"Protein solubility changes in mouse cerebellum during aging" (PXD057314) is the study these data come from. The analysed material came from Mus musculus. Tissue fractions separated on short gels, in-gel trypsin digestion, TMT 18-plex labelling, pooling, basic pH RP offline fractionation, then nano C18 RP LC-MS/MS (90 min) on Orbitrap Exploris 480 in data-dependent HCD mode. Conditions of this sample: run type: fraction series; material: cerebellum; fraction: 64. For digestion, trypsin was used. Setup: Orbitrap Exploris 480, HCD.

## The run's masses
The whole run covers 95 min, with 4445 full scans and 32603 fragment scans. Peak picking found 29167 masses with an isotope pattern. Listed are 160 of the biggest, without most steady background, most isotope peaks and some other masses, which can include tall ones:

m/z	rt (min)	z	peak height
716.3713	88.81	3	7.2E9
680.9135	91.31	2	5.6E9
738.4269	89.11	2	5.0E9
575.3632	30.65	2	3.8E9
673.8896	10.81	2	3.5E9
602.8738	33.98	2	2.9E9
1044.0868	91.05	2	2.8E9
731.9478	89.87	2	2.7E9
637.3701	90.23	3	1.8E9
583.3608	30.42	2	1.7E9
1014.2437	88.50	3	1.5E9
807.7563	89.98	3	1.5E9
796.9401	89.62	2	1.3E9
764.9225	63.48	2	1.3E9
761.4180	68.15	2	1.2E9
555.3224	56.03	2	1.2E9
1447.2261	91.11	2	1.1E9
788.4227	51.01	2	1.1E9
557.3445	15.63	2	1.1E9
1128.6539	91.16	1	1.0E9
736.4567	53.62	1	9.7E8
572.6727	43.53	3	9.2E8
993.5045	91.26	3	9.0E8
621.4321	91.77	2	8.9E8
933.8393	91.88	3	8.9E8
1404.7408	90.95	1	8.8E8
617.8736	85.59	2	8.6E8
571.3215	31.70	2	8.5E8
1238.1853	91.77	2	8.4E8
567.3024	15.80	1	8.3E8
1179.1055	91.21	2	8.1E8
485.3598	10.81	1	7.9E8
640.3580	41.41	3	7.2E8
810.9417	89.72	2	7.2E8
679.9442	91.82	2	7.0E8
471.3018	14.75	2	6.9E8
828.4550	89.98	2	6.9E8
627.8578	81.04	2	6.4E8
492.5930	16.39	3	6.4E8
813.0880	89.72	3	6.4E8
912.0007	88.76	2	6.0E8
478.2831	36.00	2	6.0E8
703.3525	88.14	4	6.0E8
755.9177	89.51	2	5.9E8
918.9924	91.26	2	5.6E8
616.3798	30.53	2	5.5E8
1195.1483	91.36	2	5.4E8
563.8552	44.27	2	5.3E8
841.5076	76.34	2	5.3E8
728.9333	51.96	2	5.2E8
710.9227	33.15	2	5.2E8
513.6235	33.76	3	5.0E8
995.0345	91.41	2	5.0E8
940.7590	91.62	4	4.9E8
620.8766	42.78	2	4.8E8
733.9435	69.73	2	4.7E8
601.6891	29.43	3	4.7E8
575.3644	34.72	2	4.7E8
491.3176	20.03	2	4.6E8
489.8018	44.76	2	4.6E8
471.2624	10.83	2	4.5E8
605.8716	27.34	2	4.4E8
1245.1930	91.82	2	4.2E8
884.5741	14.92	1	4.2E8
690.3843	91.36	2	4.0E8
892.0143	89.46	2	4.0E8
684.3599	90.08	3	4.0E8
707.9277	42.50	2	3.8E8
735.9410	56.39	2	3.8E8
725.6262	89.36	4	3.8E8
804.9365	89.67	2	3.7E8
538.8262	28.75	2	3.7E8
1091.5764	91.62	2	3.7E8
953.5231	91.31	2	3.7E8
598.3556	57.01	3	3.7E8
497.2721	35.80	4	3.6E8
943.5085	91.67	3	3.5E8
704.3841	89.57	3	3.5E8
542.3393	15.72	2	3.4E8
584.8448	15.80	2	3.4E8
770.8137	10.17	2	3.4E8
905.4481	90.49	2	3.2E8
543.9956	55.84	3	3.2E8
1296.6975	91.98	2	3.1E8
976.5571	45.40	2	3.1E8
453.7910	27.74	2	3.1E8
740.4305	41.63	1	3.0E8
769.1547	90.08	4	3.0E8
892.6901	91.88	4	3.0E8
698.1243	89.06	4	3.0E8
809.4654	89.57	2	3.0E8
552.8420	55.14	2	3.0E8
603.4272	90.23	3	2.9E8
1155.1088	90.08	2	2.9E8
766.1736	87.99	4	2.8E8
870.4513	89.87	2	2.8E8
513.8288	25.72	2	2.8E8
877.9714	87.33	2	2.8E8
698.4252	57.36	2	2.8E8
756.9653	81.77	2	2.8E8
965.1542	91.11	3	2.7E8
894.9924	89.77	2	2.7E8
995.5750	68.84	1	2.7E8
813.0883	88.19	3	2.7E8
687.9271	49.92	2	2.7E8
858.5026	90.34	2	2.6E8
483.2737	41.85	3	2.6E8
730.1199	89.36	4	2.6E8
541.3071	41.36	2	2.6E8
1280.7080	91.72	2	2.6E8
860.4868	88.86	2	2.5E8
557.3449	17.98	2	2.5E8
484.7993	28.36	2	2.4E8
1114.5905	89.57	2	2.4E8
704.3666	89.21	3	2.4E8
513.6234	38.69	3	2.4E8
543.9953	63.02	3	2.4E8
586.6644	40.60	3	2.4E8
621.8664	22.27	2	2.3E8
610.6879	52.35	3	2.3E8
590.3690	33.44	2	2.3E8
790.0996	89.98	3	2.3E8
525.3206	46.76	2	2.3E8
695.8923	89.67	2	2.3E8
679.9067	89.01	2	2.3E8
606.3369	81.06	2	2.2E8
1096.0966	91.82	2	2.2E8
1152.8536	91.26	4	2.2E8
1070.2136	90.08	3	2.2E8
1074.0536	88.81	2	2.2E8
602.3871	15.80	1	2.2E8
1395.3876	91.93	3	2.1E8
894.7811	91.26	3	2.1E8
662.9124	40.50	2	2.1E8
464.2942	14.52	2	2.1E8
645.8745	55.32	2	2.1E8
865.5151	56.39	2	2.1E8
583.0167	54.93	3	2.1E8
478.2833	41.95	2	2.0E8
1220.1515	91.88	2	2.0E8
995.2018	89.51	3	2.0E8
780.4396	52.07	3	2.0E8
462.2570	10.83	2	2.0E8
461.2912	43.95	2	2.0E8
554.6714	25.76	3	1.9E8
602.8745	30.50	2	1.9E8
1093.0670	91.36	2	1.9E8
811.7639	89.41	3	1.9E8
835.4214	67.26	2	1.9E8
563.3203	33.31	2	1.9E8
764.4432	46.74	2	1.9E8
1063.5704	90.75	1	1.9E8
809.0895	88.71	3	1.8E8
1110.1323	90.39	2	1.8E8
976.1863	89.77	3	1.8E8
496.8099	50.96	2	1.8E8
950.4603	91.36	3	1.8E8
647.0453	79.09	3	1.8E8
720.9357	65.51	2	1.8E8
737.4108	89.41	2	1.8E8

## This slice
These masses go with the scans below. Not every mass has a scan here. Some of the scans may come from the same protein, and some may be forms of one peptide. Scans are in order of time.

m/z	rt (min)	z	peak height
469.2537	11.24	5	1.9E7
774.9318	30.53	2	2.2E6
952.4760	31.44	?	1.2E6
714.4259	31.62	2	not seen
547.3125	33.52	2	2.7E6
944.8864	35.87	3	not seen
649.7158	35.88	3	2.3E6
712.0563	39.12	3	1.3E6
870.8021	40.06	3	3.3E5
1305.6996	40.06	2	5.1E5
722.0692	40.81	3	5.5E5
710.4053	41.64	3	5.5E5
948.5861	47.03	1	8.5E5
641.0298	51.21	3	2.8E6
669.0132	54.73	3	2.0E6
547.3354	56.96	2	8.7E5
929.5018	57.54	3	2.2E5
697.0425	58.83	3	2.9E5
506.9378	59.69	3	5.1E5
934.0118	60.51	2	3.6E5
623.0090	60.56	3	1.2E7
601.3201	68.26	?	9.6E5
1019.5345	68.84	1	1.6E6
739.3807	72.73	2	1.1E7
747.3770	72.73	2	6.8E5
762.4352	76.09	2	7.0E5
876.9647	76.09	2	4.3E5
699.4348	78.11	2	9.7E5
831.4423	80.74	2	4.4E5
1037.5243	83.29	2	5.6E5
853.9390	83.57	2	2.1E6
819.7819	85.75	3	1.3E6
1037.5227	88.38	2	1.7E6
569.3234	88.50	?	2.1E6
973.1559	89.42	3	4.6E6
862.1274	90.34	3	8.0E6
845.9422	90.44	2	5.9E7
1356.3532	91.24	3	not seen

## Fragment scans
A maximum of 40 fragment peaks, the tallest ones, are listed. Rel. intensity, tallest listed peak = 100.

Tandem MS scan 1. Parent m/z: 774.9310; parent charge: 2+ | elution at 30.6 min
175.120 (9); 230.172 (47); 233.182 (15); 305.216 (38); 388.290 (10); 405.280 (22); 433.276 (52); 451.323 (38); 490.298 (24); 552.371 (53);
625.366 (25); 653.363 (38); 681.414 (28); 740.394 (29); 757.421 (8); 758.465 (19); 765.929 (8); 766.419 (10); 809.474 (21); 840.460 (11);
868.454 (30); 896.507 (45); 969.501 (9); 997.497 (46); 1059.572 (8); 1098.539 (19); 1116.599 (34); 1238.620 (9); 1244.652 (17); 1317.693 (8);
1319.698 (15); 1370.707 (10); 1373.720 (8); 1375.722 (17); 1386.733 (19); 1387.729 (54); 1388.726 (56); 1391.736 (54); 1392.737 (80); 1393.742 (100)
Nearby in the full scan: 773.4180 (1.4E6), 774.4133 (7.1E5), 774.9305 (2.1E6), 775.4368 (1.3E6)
Sequence: [TMTpro]-QGYSQETK[TMTpro] (0.90)
From: Protein prenyltransferase alpha subunit repeat containing 1 (Ptar1, A0A494B9V8)
Labelled peaks:
y_2+: 552.371
b_1+: 433.276
b_6+: 997.497
y_5+: 896.507
b_3+: 653.363
y_1+: 451.323
tag ion: 305.216
y_7+: 1116.599
b_5+: 868.454
b_4+: 740.394
y_3+: 681.414
a_3+: 625.366
b_2+: 490.298
a_1+: 405.280
y_4+: 809.474
b_7+: 1098.539
a_5+: 840.460
prec-NH3++: 766.419
a_6+: 969.501
prec-H2O++: 765.929
y_6+: 1059.572

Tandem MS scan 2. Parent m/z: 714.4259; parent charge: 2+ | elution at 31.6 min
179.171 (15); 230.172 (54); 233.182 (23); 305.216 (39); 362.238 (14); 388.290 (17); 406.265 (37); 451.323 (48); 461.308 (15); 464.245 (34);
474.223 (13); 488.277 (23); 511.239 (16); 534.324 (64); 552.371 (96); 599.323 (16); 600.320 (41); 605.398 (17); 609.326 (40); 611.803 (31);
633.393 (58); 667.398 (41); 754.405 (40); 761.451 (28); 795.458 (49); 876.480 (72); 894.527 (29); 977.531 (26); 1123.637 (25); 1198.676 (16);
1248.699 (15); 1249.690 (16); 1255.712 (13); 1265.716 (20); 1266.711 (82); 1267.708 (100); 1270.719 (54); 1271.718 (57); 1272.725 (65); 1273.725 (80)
Sequence: [TMTpro]-TQVQDTK[TMTpro] (0.99)
From: Striatin-interacting proteins 2 (Strip2, Q8C9H6)
Labelled peaks:
y_2+: 552.371
b_5+: 876.480
b_2+: 534.324
b_3+: 633.393
y_4+: 795.458
y_1+: 451.323
y_3+: 667.398
tag ion: 305.216
b_1+: 406.265
y_5+: 894.527
b_4+: 761.451
b_6+: 977.531
a_3+: 605.398

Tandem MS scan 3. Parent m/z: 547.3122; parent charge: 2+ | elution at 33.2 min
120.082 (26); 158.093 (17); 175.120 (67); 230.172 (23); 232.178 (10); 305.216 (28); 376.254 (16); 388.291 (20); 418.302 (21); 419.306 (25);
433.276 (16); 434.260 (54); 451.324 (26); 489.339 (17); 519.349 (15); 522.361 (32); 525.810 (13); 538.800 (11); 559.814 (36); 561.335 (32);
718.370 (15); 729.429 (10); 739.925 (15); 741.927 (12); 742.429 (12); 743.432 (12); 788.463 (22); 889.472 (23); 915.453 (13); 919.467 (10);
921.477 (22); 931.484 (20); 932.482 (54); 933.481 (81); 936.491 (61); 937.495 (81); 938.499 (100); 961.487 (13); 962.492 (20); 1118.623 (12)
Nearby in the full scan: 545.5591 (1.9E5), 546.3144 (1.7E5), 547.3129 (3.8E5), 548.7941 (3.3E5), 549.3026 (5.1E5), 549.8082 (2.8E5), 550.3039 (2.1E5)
Sequence: [TMTpro]-AGQLNMR (0.95)
From: Proton-coupled zinc antiporter SLC30A1 (Slc30a1, Q60738)
Labelled peaks:
y_1+: 175.120
b_3+: 561.335
tag ion: 305.216
b_5+: 788.463
y_1-NH3+: 158.093
b_1+: 376.254
b_2+: 433.276
y_6+: 718.370
prec-NH3++: 538.800

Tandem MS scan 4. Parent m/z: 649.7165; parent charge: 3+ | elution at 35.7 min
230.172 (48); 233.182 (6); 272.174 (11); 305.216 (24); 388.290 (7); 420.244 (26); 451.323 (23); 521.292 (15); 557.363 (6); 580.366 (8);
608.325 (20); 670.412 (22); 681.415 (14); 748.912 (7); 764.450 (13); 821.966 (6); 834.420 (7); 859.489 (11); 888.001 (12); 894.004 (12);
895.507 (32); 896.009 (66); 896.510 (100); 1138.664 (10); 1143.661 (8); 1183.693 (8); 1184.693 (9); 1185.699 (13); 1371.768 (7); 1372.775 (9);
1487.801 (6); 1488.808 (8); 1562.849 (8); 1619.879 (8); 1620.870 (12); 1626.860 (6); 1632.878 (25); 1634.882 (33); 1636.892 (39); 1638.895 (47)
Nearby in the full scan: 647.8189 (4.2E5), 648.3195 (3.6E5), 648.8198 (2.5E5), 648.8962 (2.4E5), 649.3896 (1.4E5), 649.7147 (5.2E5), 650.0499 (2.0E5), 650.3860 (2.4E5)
Sequence: [TMTpro]-DTSPEK[TMTpro]TEK[TMTpro] (0.99)
From: Microtubule-associated protein 2 (Map2, P20357)
Labelled peaks:
b_1+: 420.244
tag ion: 305.216
y_1+: 451.323
y_6++: 670.412
b_3+: 608.325
b_2+: 521.292
y_3+: 681.415
y_8++: 764.450
y_2+: 580.366
b_8++: 748.912
b_5+: 834.420
y_4++: 557.363

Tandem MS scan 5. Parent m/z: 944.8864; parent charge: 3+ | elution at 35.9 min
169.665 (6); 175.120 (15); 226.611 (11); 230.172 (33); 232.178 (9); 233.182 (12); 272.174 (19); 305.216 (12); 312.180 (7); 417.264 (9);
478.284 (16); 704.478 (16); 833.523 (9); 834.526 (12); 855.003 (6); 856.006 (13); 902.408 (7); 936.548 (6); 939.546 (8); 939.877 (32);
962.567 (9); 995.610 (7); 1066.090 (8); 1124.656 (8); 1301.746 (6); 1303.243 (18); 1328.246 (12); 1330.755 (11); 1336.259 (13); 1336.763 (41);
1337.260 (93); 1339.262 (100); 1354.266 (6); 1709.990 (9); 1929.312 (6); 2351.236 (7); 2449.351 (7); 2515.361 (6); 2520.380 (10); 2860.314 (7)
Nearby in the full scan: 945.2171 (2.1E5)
Sequence: [TMTpro]-K[TMTpro]EEEGQK[TMTpro]EEEK[TMTpro]PR (0.99)
From: PC4 and SFRS1-interacting protein (Psip1, Q99JF8)
Labelled peaks:
y_2+: 272.174
y_3+: 704.478
y_1+: 175.120
tag ion: 305.216
y_5+: 962.567
y_4+: 833.523
y_4++: 417.264
b_4+: 1124.656
b_3+: 995.610
y_9++: 855.003

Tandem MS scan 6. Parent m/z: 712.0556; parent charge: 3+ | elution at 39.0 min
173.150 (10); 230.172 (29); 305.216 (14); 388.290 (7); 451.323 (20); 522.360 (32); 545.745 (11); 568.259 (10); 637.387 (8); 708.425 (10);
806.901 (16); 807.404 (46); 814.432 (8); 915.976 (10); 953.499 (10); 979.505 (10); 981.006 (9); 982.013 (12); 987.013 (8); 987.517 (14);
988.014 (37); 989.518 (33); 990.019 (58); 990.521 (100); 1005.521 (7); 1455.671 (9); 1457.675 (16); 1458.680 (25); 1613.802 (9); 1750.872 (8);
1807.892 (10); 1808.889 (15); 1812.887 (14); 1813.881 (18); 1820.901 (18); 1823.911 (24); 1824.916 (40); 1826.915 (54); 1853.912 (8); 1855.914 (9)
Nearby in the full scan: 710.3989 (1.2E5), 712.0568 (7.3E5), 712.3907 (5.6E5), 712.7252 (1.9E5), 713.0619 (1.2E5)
Sequence: [TMTpro]-GSYTTVRDNQADAK[TMTpro] (0.90)
From: BTB/POZ domain-containing protein KCTD8 (Kctd8, Q50H33)
Labelled peaks:
y_2+: 522.360
y_1+: 451.323
b_12++: 806.901
tag ion: 305.216
y_4+: 708.425
y_3+: 637.387
b_5+: 814.432

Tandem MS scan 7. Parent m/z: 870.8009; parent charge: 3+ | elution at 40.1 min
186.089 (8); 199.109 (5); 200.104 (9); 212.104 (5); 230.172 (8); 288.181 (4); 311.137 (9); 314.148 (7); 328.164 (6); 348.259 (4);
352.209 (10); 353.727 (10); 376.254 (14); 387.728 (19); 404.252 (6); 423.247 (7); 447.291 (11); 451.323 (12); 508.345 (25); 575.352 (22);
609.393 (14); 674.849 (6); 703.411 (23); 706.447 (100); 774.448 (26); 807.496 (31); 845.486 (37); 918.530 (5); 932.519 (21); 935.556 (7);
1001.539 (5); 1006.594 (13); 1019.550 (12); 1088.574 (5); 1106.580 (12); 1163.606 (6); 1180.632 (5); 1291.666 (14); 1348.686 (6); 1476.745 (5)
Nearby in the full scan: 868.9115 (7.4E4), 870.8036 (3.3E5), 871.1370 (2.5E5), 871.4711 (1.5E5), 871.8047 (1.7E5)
Sequence: [TMTpro]-AAQQAASSSGQGQQAQTPTGK[TMTpro] (0.99)
From: Casein kinase I isoform alpha (Csnk1a1, Q8BK63)
Labelled peaks:
y_4+: 706.447
b_6+: 845.486
y_5+: 807.496
b_5+: 774.448
y_2+: 508.345
b_4+: 703.411
b_3+: 575.352
b_7+: 932.519
y_3+: 609.393
b_11+: 1291.666
b_1+: 376.254
y_7+: 1006.594
y_1+: 451.323
b_8+: 1019.550
b_9+: 1106.580
b_2+: 447.291
y_4++: 353.727
int AQ: 200.104
int GQ: 186.089
y_6+: 935.556
int QGQ: 314.148
y_5++: 404.252
b_10+: 1163.606
int AQQ: 328.164
b_12+: 1348.686
y_6-NH3+: 918.530
b_13+: 1476.745
b_8-H2O+: 1001.539
b_9-H2O+: 1088.574
int TP: 199.109
a_1+: 348.259

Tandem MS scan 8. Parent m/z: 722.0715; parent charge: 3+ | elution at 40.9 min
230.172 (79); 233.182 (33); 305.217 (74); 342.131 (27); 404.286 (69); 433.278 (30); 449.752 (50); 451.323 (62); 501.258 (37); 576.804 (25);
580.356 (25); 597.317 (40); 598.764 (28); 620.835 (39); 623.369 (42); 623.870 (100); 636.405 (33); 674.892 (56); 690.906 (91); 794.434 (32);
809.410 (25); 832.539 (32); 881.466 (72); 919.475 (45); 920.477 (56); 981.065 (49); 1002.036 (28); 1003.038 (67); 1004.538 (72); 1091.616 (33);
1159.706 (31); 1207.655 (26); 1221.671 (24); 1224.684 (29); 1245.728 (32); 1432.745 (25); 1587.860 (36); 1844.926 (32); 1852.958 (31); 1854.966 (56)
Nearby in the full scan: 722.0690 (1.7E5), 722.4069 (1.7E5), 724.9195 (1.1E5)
Sequence: [TMTpro]-VSSPEDSPAGTPQRK[TMTpro] (0.80)
From: Adenomatous polyposis coli protein 2 (Apc2, Q9Z1K7), if the peptide is right
Labelled peaks:
tag ion: 305.217
b_1+: 404.286
y_1+: 451.323
b_6+: 919.475
y_9++: 623.369
y_9+: 1245.728
y_4+: 832.539

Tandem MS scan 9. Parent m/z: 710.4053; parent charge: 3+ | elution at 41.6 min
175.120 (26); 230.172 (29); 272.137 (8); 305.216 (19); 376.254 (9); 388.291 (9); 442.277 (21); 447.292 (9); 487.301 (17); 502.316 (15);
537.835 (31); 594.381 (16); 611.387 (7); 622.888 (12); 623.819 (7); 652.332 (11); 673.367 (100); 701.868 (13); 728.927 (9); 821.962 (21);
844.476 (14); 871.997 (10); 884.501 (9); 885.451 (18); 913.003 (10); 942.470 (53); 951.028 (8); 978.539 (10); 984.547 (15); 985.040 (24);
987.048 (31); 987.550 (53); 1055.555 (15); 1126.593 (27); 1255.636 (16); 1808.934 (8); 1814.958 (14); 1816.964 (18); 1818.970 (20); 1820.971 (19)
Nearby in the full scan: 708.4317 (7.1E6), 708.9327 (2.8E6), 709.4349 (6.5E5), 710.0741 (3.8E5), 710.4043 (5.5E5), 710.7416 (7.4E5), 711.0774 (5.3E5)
Sequence: [TMTpro]-HK[TMTpro]EAIGPDGEVVNR (0.99)
From: Caskin-1 (Caskin1, Q6P9K8)
Labelled peaks:
y_6+: 673.367
y_9+: 942.470
b_4++: 537.835
y_11+: 1126.593
y_1+: 175.120
b_10++: 821.962
b_1+: 442.277
tag ion: 305.216
y_8+: 885.451
y_4+: 487.301
b_5++: 594.381
y_12+: 1255.636
b_3++: 502.316
y_10+: 1055.555
y_13++: 844.476
b_6++: 622.888
b_8++: 728.927
y_2-NH3+: 272.137

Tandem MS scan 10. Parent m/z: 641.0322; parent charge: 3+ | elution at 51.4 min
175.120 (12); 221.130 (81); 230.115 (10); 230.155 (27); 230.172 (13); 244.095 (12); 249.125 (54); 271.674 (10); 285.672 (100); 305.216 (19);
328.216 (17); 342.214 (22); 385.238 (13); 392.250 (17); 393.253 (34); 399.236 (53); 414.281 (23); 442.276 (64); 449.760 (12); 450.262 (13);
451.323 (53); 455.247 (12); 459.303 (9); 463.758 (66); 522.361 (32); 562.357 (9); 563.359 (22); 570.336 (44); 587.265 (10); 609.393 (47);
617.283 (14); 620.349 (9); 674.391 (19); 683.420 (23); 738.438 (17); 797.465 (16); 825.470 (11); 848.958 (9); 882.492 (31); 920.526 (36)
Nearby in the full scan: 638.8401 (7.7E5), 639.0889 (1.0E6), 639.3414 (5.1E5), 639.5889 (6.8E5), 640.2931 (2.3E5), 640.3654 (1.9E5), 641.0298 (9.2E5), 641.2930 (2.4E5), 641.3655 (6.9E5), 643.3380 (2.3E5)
Sequence: [TMTpro]-HQLNELGSESAK[TMTpro] (0.99)
From: Nipped-B-like protein (Nipbl, Q6KCD5)
Labelled peaks:
b_2++: 285.672
b_5++: 463.758
b_1+: 442.276
y_1+: 451.323
b_4++: 399.236
y_3+: 609.393
b_2+: 570.336
y_2+: 522.361
y_6+: 882.492
b_3+: 683.420
a_1+: 414.281
b_3++: 342.214
tag ion: 305.216
y_4+: 738.438
b_4+: 797.465
int NE: 244.095
b_5-NH3++: 455.247
y_5+: 825.470

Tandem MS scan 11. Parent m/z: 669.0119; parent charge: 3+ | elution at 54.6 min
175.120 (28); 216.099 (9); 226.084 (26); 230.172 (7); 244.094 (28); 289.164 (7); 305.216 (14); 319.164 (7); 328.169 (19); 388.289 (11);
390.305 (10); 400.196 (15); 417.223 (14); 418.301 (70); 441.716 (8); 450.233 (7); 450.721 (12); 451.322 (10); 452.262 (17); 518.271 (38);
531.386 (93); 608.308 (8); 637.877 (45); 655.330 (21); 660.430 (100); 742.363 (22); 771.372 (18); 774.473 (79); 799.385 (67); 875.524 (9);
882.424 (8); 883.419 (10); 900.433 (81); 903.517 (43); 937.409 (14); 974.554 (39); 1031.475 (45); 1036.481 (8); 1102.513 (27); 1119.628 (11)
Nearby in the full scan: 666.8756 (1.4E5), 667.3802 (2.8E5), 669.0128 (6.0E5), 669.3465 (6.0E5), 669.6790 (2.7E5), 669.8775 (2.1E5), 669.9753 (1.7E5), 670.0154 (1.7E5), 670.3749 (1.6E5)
Sequence: [TMTpro]-LLENEAMTGSHTQNR (0.99)
From: Leishmanolysin-like peptidase (Lmln, Q8BMN4)
Labelled peaks:
b_3+: 660.430
b_2+: 531.386
y_8+: 900.433
b_4+: 774.473
b_1+: 418.301
y_7+: 799.385
y_9+: 1031.475
b_5+: 903.517
b_6+: 974.554
y_4+: 518.271
y_1+: 175.120
int EN: 244.094
y_10+: 1102.513
int EN-H2O: 226.084
y_6+: 742.363
y_5+: 655.330
y_5++: 328.169
y_7++: 400.196
tag ion: 305.216
y_3+: 417.223
y_8++: 450.721
a_1+: 390.305
a_5+: 875.524
int EN-CO: 216.099
y_8-H2O+: 882.424
y_8-H2O++: 441.716
y_2+: 289.164
y_5-H2O++: 319.164

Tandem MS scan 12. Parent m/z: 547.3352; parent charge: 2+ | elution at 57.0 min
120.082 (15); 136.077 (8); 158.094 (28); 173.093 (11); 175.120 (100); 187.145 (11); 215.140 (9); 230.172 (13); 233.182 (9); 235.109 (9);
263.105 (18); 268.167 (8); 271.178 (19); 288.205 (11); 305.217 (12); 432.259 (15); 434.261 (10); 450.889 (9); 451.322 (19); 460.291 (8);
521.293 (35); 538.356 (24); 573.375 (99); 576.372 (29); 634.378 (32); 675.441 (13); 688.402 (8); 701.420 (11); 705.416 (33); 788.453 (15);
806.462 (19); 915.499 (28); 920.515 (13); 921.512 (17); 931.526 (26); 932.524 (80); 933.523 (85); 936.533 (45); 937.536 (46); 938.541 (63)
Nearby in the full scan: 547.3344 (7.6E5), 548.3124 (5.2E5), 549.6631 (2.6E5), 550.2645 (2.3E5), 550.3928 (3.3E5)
Sequence: [TMTpro]-TDLATLR (0.99)
From: Rho-related GTP-binding protein RhoN (Rnd2, Q9QYM5)
Labelled peaks:
y_1+: 175.120
y_5+: 573.375
b_2+: 521.293
b_4+: 705.416
b_3+: 634.378
y_1-NH3+: 158.094
y_2-NH3+: 271.178
b_5+: 806.462
b_5-H2O+: 788.453
tag ion: 305.217
y_2+: 288.205
y_4+: 460.291
y_6+: 688.402

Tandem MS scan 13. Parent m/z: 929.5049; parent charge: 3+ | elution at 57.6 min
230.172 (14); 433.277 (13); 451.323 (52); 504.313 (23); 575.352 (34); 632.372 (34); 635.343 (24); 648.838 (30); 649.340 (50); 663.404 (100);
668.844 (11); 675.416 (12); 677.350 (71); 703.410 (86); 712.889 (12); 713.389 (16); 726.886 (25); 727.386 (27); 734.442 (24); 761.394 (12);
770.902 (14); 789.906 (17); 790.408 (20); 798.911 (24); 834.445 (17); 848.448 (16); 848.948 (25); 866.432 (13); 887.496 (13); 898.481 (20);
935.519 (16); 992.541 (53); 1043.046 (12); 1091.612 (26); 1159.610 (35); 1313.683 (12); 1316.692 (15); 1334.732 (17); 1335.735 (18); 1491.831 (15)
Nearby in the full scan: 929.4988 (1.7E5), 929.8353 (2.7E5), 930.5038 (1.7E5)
Sequence: [TMTpro]-GAAAGAPSGSGAHGVSGVVGGGSAPDK[TMTpro] (0.99)
From: BTB/POZ domain-containing protein KCTD8 (Kctd8, Q50H33)
Labelled peaks:
y_3+: 663.404
b_6+: 703.410
b_14++: 677.350
y_8+: 992.541
y_1+: 451.323
b_12+: 1159.610
b_5+: 632.372
b_4+: 575.352
b_13++: 648.838
b_15++ isotope: 727.386
y_9+: 1091.612
b_18++ isotope: 848.948
b_15++: 726.886
b_17++: 798.911
y_4+: 734.442
b_3+: 504.313
b_17-H2O++ isotope: 790.408
y_12+ isotope: 1335.735
y_12+: 1334.732
b_17-H2O++: 789.906
b_18++: 848.448
y_7+: 935.519
b_2+: 433.277
b_8+: 887.496
b_16-H2O++: 761.394
a_6+: 675.416

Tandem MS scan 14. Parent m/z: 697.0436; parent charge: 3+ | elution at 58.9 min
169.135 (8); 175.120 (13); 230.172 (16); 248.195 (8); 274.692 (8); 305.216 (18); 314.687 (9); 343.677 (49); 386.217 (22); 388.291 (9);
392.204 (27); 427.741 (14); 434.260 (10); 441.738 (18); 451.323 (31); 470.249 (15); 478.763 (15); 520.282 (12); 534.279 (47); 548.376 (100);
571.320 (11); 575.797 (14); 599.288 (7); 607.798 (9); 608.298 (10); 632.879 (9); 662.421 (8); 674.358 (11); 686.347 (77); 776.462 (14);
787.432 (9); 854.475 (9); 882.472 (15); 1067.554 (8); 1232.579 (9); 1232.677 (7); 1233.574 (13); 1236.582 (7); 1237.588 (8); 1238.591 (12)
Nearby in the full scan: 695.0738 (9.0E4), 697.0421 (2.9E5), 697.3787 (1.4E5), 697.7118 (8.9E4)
Sequence: [TMTpro]-EHDPVGQM[Oxidation]VNNPK[TMTpro] (0.99)
From: Exportin-2 (Cse1l, Q9ERK4)
Labelled peaks:
y_2+: 548.376
b_3+: 686.347
b_3++: 343.677
b_7++: 534.279
y_1+: 451.323
b_4++: 392.204
tag ion: 305.216
b_5++: 441.738
b_5+: 882.472
b_6++: 470.249
y_4+: 776.462
b_2+: 571.320
b_1+: 434.260
b_8++ isotope: 608.298
a_5+: 854.475
b_8++: 607.798
b_7+: 1067.554
y_3+: 662.421
y_2++: 274.692
b_8-NH3++: 599.288

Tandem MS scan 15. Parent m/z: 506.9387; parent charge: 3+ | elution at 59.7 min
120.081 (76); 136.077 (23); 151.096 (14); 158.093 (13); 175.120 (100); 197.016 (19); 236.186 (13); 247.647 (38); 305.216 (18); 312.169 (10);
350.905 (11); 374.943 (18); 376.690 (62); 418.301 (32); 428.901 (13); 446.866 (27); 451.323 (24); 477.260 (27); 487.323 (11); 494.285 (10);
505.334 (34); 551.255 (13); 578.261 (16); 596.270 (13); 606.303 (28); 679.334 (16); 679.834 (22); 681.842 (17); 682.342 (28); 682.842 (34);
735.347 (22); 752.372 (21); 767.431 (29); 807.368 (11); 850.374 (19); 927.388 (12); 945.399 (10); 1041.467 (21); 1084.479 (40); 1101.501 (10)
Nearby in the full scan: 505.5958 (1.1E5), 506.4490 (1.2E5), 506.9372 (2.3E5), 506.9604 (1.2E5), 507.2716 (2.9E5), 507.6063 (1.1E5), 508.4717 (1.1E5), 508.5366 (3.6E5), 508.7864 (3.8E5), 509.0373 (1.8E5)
Sequence: [TMTpro]-LSFDEEYRR (0.99)
From: Adenomatous polyposis coli protein 2 (Apc2, Q9Z1K7)
Labelled peaks:
y_1+: 175.120
immonium F: 120.081
y_5++: 376.690
y_8-NH3+: 1084.479
y_3++: 247.647
b_2+: 505.334
b_1+: 418.301
b_4+: 767.431
y_4-NH3+: 606.303
y_3-NH3+: 477.260
immonium Y: 136.077
y_5-NH3+: 735.347
y_5+: 752.372
y_6-NH3+: 850.374
tag ion: 305.216
int EEYR: 578.261
y_8++: 551.255
y_1-NH3+: 158.093
b_2-H2O+: 487.323
y_3+: 494.285
y_4++: 312.169
y_8+: 1101.501

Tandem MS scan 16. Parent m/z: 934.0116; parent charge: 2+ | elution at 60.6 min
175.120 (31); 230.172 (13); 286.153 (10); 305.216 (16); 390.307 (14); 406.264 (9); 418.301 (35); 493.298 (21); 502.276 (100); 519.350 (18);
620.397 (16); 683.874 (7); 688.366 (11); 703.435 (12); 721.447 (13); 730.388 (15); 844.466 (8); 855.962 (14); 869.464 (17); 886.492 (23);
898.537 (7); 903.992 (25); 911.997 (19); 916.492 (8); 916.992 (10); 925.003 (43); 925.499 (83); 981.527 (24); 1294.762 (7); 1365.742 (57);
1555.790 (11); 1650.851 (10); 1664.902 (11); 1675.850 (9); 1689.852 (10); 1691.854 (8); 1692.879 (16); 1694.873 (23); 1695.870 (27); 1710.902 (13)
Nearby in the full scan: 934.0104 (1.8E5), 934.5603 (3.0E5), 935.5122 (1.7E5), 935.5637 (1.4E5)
Sequence: [TMTpro]-TSPLYDRLDAQGAR (0.99)
From: Pyruvate dehydrogenase phosphatase regulatory subunit, mitochondrial (Pdpr, Q7TSQ8)
Labelled peaks:
y_5+: 502.276
prec-NH3++: 925.499
b_9+: 1365.742
prec-H2O++: 925.003
y_1+: 175.120
b_6+: 981.527
y_8+: 886.492
b_2+: 493.298
y_8-NH3+: 869.464
tag ion: 305.216
y_7+: 730.388
b_4+: 703.435
y_3-NH3+: 286.153
b_1+: 406.264

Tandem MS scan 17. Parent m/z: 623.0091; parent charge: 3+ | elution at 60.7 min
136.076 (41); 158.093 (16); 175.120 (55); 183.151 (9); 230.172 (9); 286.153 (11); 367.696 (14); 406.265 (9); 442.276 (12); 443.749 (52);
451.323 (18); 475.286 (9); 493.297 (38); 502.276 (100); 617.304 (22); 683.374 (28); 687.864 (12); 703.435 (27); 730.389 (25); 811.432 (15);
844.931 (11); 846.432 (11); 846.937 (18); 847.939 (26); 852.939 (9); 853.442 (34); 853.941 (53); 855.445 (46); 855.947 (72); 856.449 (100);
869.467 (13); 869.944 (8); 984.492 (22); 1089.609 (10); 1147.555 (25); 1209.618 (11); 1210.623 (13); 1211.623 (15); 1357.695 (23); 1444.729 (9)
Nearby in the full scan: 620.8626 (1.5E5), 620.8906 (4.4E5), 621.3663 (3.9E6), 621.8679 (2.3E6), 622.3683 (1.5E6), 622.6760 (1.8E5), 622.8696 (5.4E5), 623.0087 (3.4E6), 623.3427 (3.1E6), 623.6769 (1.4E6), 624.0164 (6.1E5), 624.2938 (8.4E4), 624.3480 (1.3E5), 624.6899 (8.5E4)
The same neutral mass as scan 16, in a different charge state and at about the same time. Recurring here: scan 16's b_1+, b_2+, b_4+, y_1+, y_5+ and y_7+.
Sequence: [TMTpro]-TSPLYDRLDAQGAR (0.99)
From: Pyruvate dehydrogenase phosphatase regulatory subunit, mitochondrial (Pdpr, Q7TSQ8)
Labelled peaks:
y_5+: 502.276
y_1+: 175.120
y_8++: 443.749
immonium Y: 136.076
b_2+: 493.297
b_9++: 683.374
b_4+: 703.435
y_10-NH3+: 1147.555
y_7+: 730.389
y_12-NH3+: 1357.695
y_6+: 617.304
y_9-NH3+: 984.492
y_1-NH3+: 158.093
b_12++: 811.432
y_8-NH3+: 869.467
y_12++: 687.864
y_3-NH3+: 286.153
b_2-H2O+: 475.286
y_13-NH3+: 1444.729
b_1+: 406.265

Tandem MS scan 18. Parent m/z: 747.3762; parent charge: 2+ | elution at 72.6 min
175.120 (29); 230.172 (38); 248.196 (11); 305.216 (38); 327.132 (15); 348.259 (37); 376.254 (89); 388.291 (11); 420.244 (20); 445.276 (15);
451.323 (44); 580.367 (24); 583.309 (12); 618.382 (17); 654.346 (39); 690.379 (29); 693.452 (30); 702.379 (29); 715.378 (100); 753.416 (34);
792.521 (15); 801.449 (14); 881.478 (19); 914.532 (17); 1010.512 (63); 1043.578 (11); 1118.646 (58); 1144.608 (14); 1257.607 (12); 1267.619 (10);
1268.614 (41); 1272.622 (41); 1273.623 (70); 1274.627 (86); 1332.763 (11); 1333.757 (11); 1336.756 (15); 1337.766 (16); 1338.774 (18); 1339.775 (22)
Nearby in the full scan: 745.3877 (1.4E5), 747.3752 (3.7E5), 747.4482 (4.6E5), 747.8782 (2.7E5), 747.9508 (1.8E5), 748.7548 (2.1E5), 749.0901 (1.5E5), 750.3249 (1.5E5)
Sequence: [TMTpro]-DYAVQQYM[Oxidation]R (0.90)
From: Isobutyryl-CoA dehydrogenase, mitochondrial (Acad8, Q9D7B6)
Labelled peaks:
prec-CH4SO++: 715.378
y_8-CH4SO+: 1010.512
b_3+: 654.346
tag ion: 305.216
b_4+: 753.416
y_1+: 175.120
b_1+: 420.244
b_5+: 881.478
b_2+: 583.309

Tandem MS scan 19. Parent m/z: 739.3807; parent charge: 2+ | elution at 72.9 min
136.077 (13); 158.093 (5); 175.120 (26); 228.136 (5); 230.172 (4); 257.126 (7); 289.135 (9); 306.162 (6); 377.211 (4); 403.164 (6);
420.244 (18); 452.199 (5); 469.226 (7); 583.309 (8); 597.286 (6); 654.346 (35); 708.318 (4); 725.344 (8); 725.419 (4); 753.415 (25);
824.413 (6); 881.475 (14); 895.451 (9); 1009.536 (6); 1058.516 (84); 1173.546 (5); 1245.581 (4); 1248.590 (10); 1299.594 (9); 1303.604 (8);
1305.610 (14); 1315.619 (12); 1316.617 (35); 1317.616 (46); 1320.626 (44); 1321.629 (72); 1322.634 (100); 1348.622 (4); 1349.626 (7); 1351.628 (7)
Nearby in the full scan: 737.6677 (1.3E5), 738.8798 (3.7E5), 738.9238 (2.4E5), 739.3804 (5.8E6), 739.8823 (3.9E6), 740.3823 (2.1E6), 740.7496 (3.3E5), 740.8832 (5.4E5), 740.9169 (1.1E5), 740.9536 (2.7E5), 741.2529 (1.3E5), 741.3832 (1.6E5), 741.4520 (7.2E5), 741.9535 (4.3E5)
Against scan 18, the neutral mass is about 15.99 Da lighter. Recurring here: that scan's b_1+, b_2+, b_3+, b_4+, b_5+ and y_1+.
Sequence: [TMTpro]-DYAVQQYMR (0.99)
From: Isobutyryl-CoA dehydrogenase, mitochondrial (Acad8, Q9D7B6)
Labelled peaks:
y_8+: 1058.516
b_3+: 654.346
y_1+: 175.120
b_4+: 753.415
b_1+: 420.244
b_5+: 881.475
immonium Y: 136.077
y_2-NH3+: 289.135
y_7+: 895.451
b_2+: 583.309
y_5+: 725.344
int QQ: 257.126
y_3+: 469.226
y_4+: 597.286
y_6+: 824.413
b_6+: 1009.536
y_2+: 306.162
y_3-NH3+: 452.199
int VQ: 228.136
y_1-NH3+: 158.093
y_5-NH3+: 708.318
a_4+: 725.419

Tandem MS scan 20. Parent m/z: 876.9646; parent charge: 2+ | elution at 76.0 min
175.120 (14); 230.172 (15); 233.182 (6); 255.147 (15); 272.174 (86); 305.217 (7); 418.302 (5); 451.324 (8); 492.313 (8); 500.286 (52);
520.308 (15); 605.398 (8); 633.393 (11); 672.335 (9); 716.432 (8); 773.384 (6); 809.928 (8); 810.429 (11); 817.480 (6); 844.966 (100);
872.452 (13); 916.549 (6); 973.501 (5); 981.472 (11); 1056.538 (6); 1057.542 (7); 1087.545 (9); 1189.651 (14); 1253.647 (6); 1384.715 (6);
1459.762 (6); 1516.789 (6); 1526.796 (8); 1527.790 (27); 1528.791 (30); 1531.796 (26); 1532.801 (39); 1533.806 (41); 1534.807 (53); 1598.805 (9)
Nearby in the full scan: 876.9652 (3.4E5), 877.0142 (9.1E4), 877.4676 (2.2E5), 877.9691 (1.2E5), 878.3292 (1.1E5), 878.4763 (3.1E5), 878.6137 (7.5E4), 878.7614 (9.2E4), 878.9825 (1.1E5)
Sequence: [TMTpro]-GGTLM[Oxidation]TVTGDVEPR (0.99)
From: Cleavage stimulation factor subunit 2 (Cstf2, Q8BIQ5)
Labelled peaks:
prec-CH4SO++: 844.966
y_2+: 272.174
y_4+: 500.286
y_2-NH3+: 255.147
b_3+: 520.308
b_10-CH4SO+: 1189.651
y_1+: 175.120
y_8+: 872.452
b_4+: 633.393
y_6+: 672.335
a_3+: 492.313
a_4+: 605.398
b_5-CH4SO+: 716.432
tag ion: 305.217
b_6-CH4SO+: 817.480
b_7-CH4SO+: 916.549
y_7+: 773.384
b_10+: 1253.647
y_10-CH4SO+: 1056.538
y_9+: 973.501

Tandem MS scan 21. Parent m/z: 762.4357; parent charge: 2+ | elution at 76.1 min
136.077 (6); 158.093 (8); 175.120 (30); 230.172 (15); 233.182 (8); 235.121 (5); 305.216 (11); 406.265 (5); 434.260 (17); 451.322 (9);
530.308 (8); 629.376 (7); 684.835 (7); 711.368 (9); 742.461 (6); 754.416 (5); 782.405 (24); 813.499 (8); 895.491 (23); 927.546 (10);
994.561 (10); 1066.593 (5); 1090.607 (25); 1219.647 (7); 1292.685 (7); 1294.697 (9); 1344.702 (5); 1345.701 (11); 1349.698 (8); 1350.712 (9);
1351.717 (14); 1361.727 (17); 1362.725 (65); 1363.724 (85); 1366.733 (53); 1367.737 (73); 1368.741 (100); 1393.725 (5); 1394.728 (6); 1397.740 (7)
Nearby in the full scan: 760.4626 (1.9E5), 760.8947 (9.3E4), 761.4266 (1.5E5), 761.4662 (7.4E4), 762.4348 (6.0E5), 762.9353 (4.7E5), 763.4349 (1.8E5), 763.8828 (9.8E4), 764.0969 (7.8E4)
Sequence: [TMTpro]-EYNALVAQGVR (0.99)
From: Mth938 domain-containing protein (Aamdc, Q8R0P4)
Labelled peaks:
y_1+: 175.120
y_10+: 1090.607
b_4+: 782.405
b_5+: 895.491
b_1+: 434.260
tag ion: 305.216
y_9+: 927.546
b_6+: 994.561
b_3+: 711.368
y_8+: 813.499
y_5+: 530.308
y_1-NH3+: 158.093
y_6+: 629.376
immonium Y: 136.077
y_7+: 742.461
a_1+: 406.265
a_4+: 754.416

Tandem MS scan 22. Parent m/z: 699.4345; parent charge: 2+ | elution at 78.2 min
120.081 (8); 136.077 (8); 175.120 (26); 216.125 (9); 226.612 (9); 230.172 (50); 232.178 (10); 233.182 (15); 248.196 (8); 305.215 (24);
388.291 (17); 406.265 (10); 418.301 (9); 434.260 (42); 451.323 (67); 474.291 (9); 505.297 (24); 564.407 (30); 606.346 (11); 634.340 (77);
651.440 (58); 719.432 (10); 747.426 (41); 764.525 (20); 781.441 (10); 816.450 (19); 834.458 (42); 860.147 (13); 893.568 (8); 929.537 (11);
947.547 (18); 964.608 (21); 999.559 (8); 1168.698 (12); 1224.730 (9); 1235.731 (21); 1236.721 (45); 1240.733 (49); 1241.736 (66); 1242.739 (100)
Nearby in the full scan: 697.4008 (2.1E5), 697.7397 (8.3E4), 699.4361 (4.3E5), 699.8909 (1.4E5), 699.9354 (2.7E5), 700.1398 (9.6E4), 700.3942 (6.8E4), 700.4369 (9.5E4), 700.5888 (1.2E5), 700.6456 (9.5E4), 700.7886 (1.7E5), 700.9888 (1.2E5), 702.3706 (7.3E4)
Sequence: [TMTpro]-EAEISLK[TMTpro] (0.99)
From: PC4 and SFRS1-interacting protein (Psip1, Q99JF8)
Labelled peaks:
b_3+: 634.340
y_1+: 451.323
y_3+: 651.440
b_5+: 834.458
b_1+: 434.260
b_4+: 747.426
y_2+: 564.407
b_2+: 505.297
tag ion: 305.215
y_6+: 964.608
y_4+: 764.525
b_5-H2O+: 816.450
b_6+: 947.547
b_6-H2O+: 929.537
a_3+: 606.346
a_1+: 406.265
a_4+: 719.432
y_6-NH3++: 474.291
y_5+: 893.568

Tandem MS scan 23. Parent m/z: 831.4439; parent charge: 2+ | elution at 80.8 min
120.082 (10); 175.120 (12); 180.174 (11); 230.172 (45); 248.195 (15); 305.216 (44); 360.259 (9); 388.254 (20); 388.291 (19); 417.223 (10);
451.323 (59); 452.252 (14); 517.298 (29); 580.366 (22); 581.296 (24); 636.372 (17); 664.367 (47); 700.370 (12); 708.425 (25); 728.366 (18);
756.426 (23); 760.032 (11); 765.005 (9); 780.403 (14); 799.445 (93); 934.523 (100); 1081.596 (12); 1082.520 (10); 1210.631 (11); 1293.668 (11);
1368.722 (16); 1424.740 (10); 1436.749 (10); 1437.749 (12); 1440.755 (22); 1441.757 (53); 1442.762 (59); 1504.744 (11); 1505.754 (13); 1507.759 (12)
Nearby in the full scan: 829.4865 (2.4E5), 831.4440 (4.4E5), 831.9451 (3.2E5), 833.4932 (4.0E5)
Sequence: [TMTpro]-M[Oxidation]EFPEQEK[TMTpro] (0.99)
From: Microtubule-associated protein 2 (Map2, P20357)
Labelled peaks:
y_5+: 934.523
prec-CH4SO++: 799.445
y_1+: 451.323
b_3-CH4SO+: 664.367
tag ion: 305.216
b_2-CH4SO+: 517.298
y_3+: 708.425
b_2+: 581.296
y_2+: 580.366
b_3+: 728.366
b_1+: 452.252
y_6+: 1081.596
a_3+: 700.370
y_7+: 1210.631
b_6+: 1082.520
immonium F: 120.082

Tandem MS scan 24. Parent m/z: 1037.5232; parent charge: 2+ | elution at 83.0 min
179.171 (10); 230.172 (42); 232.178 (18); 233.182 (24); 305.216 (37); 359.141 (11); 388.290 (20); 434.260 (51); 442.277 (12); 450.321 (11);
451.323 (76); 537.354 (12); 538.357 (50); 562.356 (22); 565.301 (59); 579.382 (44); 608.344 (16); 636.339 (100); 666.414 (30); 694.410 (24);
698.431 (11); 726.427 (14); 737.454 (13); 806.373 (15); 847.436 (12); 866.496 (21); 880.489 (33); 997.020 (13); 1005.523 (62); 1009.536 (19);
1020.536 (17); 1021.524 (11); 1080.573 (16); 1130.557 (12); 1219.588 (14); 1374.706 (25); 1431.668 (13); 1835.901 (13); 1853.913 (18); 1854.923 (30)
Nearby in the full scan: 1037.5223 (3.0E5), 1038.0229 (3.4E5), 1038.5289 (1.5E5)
Sequence: [TMTpro]-EMAPNM[Oxidation]AEWDQK[TMTpro] (0.99)
From: Isobutyryl-CoA dehydrogenase, mitochondrial (Acad8, Q9D7B6)
Labelled peaks:
b_3+: 636.339
y_1+: 451.323
prec-CH4SO++: 1005.523
b_2+: 565.301
b_1+: 434.260
y_2+: 579.382
tag ion: 305.216
y_4+: 880.489
y_9-CH4SO+: 1374.706
y_3+: 694.410
y_2-NH3+: 562.356
y_5+: 1009.536
a_3+: 608.344
y_6+: 1080.573
b_10-CH4SO+: 1431.668
b_8-CH4SO+: 1130.557
b_5+: 847.436
int PNM[Oxidation]: 359.141

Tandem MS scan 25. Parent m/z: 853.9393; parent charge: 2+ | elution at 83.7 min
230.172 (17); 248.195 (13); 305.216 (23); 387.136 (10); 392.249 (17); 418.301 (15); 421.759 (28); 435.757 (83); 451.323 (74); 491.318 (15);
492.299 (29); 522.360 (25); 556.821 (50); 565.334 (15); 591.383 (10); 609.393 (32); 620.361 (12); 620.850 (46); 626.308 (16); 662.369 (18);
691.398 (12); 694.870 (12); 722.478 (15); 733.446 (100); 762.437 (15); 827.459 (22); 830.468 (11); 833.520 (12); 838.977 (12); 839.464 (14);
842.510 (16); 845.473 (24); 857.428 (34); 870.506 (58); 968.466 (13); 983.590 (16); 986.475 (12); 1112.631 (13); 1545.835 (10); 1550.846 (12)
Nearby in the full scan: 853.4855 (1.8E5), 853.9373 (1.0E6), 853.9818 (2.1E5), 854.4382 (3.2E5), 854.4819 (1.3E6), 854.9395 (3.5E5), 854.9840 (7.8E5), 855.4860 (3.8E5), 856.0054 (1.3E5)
Sequence: [TMTpro]-LLSDHIEQM[Oxidation]ATE (0.99)
From: Uncharacterized protein KIAA0513 (Kiaa0513, Q8R0A7)
Labelled peaks:
b_4+: 733.446
b_5+: 870.506
b_7++: 556.821
b_8++: 620.850
b_6++: 492.299
tag ion: 305.216
a_5+: 842.510
b_6+: 983.590
b_1+: 418.301
b_7+: 1112.631

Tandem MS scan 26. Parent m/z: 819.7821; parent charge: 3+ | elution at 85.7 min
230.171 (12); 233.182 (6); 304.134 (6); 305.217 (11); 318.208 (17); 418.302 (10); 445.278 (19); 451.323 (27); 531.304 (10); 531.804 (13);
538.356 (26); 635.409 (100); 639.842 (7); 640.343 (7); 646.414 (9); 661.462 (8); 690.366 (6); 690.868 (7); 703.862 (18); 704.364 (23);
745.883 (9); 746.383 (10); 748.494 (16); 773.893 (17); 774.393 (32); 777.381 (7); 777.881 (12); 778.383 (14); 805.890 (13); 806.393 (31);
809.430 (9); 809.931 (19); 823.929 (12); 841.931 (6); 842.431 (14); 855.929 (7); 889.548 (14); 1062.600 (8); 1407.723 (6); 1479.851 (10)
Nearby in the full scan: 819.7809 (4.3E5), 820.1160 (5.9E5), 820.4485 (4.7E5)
Sequence: [TMTpro]-RVTLDGDSEEM[Oxidation]GVIPSK[TMTpro] (0.99)
From: Disks large homolog 2 (Dlg2, Q91XM9)
Labelled peaks:
y_3+: 635.409
y_1+: 451.323
y_2+: 538.356
b_10++ isotope: 704.364
b_5++: 445.278
b_10++: 703.862
y_3++: 318.208
y_4+: 748.494
b_11++ 2nd isotope: 778.383
b_5+: 889.548
b_12++: 805.890
b_7++ isotope: 531.804
b_11++ isotope: 777.881
tag ion: 305.217
b_7++: 531.304
y_10-NH3++ isotope: 690.868
b_11++: 777.381
int M[Oxidation]GV: 304.134
y_10-NH3++: 690.366

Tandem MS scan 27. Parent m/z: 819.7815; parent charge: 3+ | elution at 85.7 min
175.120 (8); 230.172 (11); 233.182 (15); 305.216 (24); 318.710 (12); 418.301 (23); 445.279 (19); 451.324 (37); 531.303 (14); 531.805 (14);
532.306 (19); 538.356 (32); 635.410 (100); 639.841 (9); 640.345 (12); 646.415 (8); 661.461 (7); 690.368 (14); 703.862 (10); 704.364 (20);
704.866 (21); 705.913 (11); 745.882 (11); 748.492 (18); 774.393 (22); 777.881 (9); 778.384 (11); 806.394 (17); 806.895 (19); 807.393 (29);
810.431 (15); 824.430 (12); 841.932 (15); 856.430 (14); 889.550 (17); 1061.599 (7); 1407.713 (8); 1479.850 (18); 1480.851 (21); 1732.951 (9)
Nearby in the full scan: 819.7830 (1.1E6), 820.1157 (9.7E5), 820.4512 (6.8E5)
The same precursor as scan 26 and at about the same time. Shared peaks include scan 26's b_5+, b_5++, b_7++, b_10++, y_1+, y_2+, y_3+ and y_4+.
Sequence: [TMTpro]-RVTLDGDSEEM[Oxidation]GVIPSK[TMTpro] (0.90)
From: Disks large homolog 2 (Dlg2, Q91XM9)
Labelled peaks:
y_3+: 635.410
y_1+: 451.324
y_2+: 538.356
tag ion: 305.216
b_5++: 445.279
b_7++ 2nd isotope: 532.306
y_4+: 748.492
b_5+: 889.550
y_10-NH3++: 690.368
b_7++ isotope: 531.805
b_7++: 531.303
b_10++: 703.862
b_7+: 1061.599

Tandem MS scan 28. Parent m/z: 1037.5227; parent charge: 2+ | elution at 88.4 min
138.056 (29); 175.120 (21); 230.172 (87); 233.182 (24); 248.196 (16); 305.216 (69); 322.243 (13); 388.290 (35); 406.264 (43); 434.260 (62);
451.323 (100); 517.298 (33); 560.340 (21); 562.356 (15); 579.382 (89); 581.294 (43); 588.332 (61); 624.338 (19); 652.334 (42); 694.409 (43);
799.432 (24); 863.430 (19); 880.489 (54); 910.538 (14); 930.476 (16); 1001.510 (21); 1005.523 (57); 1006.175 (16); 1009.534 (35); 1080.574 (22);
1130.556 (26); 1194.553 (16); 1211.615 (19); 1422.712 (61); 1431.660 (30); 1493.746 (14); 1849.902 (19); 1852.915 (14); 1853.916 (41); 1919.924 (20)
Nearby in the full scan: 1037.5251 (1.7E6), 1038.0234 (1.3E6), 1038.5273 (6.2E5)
Same precursor as scan 24, but 5 min later. A modification may sit on another residue here, which would move the fragments between the two sites. The peaks in common include that scan's b_1+, y_1+, y_2+, y_3+, y_4+, y_5+ and y_6+.
Sequence: [TMTpro]-EM[Oxidation]APNMAEWDQK[TMTpro] (0.99)
From: Isobutyryl-CoA dehydrogenase, mitochondrial (Acad8, Q9D7B6)
Labelled peaks:
y_1+: 451.323
y_2+: 579.382
tag ion: 305.216
b_1+: 434.260
y_9+: 1422.712
b_3-CH4SO+: 588.332
prec-CH4SO++: 1005.523
y_4+: 880.489
y_3+: 694.409
a_1+: 406.264
b_2+: 581.294
b_3+: 652.334
y_5+: 1009.534
b_2-CH4SO+: 517.298
b_10-CH4SO+: 1431.660
b_8-CH4SO+: 1130.556
b_5-CH4SO+: 799.432
y_6+: 1080.574
b_7-CH4SO+: 1001.510
a_3+: 624.338
y_7+: 1211.615
b_5+: 863.430
b_8+: 1194.553
b_6-CH4SO+: 930.476
y_2-NH3+: 562.356
y_10+: 1493.746

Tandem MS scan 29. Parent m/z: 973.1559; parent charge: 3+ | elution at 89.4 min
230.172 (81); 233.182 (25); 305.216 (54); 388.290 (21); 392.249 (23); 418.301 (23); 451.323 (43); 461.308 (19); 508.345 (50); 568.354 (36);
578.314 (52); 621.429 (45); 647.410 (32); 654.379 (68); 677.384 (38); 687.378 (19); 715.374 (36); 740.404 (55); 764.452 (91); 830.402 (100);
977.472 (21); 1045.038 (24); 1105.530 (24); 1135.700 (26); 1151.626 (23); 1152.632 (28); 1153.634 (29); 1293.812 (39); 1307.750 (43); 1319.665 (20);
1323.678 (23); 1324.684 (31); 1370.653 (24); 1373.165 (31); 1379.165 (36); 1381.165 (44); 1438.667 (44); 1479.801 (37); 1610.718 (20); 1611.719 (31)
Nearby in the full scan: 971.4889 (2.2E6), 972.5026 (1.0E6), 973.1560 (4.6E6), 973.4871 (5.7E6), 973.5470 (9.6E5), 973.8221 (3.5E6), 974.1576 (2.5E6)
Sequence: [TMTpro]-SGEHDFGAAFDGDGDRNMILGK[TMTpro] (0.99)
From: Phosphoglucomutase-1 (Pgm1, Q9D0F9)
Labelled peaks:
b_5+: 830.402
y_9++: 654.379
y_11++: 740.404
tag ion: 305.216
b_3+: 578.314
y_2+: 508.345
y_3+: 621.429
b_11+: 1438.667
y_9+: 1307.750
y_1+: 451.323
y_11+: 1479.801
y_7++: 568.354
b_4+: 715.374
b_13+ isotope: 1611.719
y_7+: 1135.700
b_8+: 1105.530
b_1+: 392.249
b_6+: 977.472
b_13+: 1610.718
a_4+: 687.378

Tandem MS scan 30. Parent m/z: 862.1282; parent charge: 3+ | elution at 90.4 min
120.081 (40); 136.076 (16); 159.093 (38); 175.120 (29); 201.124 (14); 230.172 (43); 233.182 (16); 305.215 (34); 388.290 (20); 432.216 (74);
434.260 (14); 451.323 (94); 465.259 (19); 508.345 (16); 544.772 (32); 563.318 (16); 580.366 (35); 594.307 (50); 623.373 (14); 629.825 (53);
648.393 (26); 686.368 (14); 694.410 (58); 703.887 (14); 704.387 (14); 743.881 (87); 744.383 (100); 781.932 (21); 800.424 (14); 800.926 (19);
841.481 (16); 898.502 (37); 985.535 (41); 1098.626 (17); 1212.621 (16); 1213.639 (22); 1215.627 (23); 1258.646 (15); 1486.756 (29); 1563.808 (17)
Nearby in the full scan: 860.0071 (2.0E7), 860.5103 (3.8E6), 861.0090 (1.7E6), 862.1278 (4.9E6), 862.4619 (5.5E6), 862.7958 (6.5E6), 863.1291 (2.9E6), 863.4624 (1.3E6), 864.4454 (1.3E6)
Sequence: [TMTpro]-GDRDDGPAVAIDLSGFNEK[TMTpro] (0.99)
From: Plastin-1 (Pls1, Q3V0K9)
Labelled peaks:
b_12++ isotope: 744.383
y_1+: 451.323
b_12++: 743.881
b_5++: 432.216
y_3+: 694.410
b_10++: 629.825
b_9++: 594.307
y_6+: 985.535
immonium F: 120.081
y_5+: 898.502
y_2+: 580.366
tag ion: 305.215
b_8++: 544.772
b_12+: 1486.756
y_8+: 1213.639
b_13++ isotope: 800.926
y_7+: 1098.626
y_4+: 841.481
b_10+: 1258.646
int LS: 201.124
b_11++: 686.368
b_13++: 800.424

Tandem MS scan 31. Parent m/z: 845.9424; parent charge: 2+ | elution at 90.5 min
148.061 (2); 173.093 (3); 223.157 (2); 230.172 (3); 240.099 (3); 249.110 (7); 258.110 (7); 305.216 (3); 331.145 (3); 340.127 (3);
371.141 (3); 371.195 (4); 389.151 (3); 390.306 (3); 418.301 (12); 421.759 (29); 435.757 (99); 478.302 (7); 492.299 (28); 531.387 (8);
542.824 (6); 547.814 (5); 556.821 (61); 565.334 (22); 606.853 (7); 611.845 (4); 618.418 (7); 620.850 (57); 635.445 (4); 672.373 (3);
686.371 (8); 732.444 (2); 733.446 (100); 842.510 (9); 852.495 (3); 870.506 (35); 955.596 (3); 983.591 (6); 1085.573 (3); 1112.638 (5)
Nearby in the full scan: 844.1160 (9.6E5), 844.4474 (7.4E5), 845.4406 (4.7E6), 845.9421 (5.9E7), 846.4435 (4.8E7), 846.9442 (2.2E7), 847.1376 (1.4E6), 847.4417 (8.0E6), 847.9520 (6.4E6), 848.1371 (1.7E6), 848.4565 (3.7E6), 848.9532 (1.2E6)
Relative to scan 25, this peptide measures about 15.99 Da lighter. Recurring here: that scan's b_1+, b_4+, b_5+, b_6+, b_6++, b_7+, b_7++ and b_8++.
Sequence: [TMTpro]-LLSDHIEQMATE (0.99)
From: Uncharacterized protein KIAA0513 (Kiaa0513, Q8R0A7)
Labelled peaks:
b_4+: 733.446
b_7++: 556.821
b_8++: 620.850
b_5+: 870.506
b_6++: 492.299
b_1+: 418.301
a_5+: 842.510
b_9++: 686.371
b_2+: 531.387
y_2+: 249.110
b_3+: 618.418
int EQ: 258.110
b_6+: 983.591
b_7-H2O++: 547.814
b_7+: 1112.638
b_8-H2O++: 611.845
int IEQ: 371.195
int EQM-H2O: 371.141
a_1+: 390.306
int QMA: 331.145
int EQ-H2O: 240.099
int SDH: 340.127
b_5-H2O+: 852.495
int EQM: 389.151
a_6+: 955.596
int AT: 173.093
tag ion: 305.216
y_1+: 148.061

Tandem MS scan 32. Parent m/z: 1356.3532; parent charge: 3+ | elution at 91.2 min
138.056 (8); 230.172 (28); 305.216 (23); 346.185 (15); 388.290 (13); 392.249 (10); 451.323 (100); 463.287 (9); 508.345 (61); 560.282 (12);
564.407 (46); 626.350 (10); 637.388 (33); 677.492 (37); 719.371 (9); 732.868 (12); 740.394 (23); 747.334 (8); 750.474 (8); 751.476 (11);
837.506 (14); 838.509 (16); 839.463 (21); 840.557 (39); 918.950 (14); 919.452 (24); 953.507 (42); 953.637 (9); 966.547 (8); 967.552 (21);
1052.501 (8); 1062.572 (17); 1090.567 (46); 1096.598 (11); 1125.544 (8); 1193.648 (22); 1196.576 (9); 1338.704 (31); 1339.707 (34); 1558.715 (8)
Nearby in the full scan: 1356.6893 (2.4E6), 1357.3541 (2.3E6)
Sequence: [TMTpro]-SAYNVNHPNYGTVDMTTGIEADESENIYLIK[TMTpro] (0.90)
From: Solute carrier family 7 member 14 (Slc7a14, Q8BXR1)
Labelled peaks:
y_1+: 451.323
y_2+: 564.407
b_7+: 1090.567
b_6+: 953.507
y_4+: 840.557
y_3+: 677.492
b_14++ isotope: 919.452
b_4+: 740.394
tag ion: 305.216
b_5+: 839.463
a_7+: 1062.572
b_14++: 918.950
b_10++: 732.868
b_3+: 626.350
b_1+: 392.249
b_2+: 463.287
y_5+: 953.637

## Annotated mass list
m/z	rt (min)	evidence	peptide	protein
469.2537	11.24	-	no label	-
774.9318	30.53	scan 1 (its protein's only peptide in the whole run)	[TMTpro]-QGYSQETK[TMTpro]	Ptar1 (rests on one peptide)
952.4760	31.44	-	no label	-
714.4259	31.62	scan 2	[TMTpro]-TQVQDTK[TMTpro]	Strip2
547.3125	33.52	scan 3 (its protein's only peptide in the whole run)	[TMTpro]-AGQLNMR	Slc30a1 (rests on one peptide)
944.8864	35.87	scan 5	[TMTpro]-K[TMTpro]EEEGQK[TMTpro]EEEK[TMTpro]PR	Psip1
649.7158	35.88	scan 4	[TMTpro]-DTSPEK[TMTpro]TEK[TMTpro]	Map2
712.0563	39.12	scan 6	[TMTpro]-GSYTTVRDNQADAK[TMTpro]	Kctd8
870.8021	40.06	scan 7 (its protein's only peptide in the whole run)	[TMTpro]-AAQQAASSSGQGQQAQTPTGK[TMTpro]	Csnk1a1 (rests on one peptide)
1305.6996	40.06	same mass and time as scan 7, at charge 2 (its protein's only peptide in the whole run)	[TMTpro]-AAQQAASSSGQGQQAQTPTGK[TMTpro]	Csnk1a1 (rests on one peptide)
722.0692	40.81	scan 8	[TMTpro]-VSSPEDSPAGTPQRK[TMTpro] (uncertain)	Apc2, if the peptide is right
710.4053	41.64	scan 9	[TMTpro]-HK[TMTpro]EAIGPDGEVVNR	Caskin1
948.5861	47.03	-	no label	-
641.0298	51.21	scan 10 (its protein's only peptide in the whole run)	[TMTpro]-HQLNELGSESAK[TMTpro]	Nipbl (rests on one peptide)
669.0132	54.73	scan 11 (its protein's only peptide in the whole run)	[TMTpro]-LLENEAMTGSHTQNR	Lmln (rests on one peptide)
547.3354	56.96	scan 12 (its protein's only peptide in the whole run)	[TMTpro]-TDLATLR	Rnd2 (rests on one peptide)
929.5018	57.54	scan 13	[TMTpro]-GAAAGAPSGSGAHGVSGVVGGGSAPDK[TMTpro]	Kctd8
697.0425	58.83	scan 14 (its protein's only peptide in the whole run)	[TMTpro]-EHDPVGQM[Oxidation]VNNPK[TMTpro]	Cse1l (rests on one peptide)
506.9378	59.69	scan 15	[TMTpro]-LSFDEEYRR	Apc2
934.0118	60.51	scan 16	[TMTpro]-TSPLYDRLDAQGAR	Pdpr
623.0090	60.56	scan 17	[TMTpro]-TSPLYDRLDAQGAR	Pdpr
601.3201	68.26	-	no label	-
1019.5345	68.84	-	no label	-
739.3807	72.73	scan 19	[TMTpro]-DYAVQQYMR	Acad8
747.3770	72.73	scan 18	[TMTpro]-DYAVQQYM[Oxidation]R	Acad8
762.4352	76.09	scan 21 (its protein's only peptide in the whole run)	[TMTpro]-EYNALVAQGVR	Aamdc (rests on one peptide)
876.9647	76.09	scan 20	[TMTpro]-GGTLM[Oxidation]TVTGDVEPR	Cstf2
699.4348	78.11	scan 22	[TMTpro]-EAEISLK[TMTpro]	Psip1
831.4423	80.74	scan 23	[TMTpro]-M[Oxidation]EFPEQEK[TMTpro]	Map2
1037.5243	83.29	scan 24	[TMTpro]-EMAPNM[Oxidation]AEWDQK[TMTpro]	Acad8
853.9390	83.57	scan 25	[TMTpro]-LLSDHIEQM[Oxidation]ATE	Kiaa0513
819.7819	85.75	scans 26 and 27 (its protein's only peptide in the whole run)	[TMTpro]-RVTLDGDSEEM[Oxidation]GVIPSK[TMTpro]	Dlg2 (rests on one peptide)
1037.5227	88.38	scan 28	[TMTpro]-EM[Oxidation]APNMAEWDQK[TMTpro]	Acad8
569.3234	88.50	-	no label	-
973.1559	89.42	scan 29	[TMTpro]-SGEHDFGAAFDGDGDRNMILGK[TMTpro]	Pgm1
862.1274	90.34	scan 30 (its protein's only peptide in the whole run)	[TMTpro]-GDRDDGPAVAIDLSGFNEK[TMTpro]	Pls1 (rests on one peptide)
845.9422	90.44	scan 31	[TMTpro]-LLSDHIEQMATE	Kiaa0513
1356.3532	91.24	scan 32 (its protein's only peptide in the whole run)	[TMTpro]-SAYNVNHPNYGTVDMTTGIEADESENIYLIK[TMTpro]	Slc7a14 (rests on one peptide)

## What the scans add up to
- Scans 4 and 23: 2 peptides of Microtubule-associated protein 2 (Map2, P20357). These scans cover residues 159-166 and 1011-1019 of its 1828 residues.
- Scans 5 and 22: 2 peptides of PC4 and SFRS1-interacting protein (Psip1, Q99JF8). These scans cover residues 232-244 and 516-522 of its 528 residues.
- Scans 6 and 13: 2 peptides of BTB/POZ domain-containing protein KCTD8 (Kctd8, Q50H33). These scans cover residues 181-207 and 218-231 of its 476 residues.
- Scans 18, 19, 24 and 28: 2 peptides of Isobutyryl-CoA dehydrogenase, mitochondrial (Acad8, Q9D7B6). These scans cover residues 57-68 and 379-387 of its 413 residues.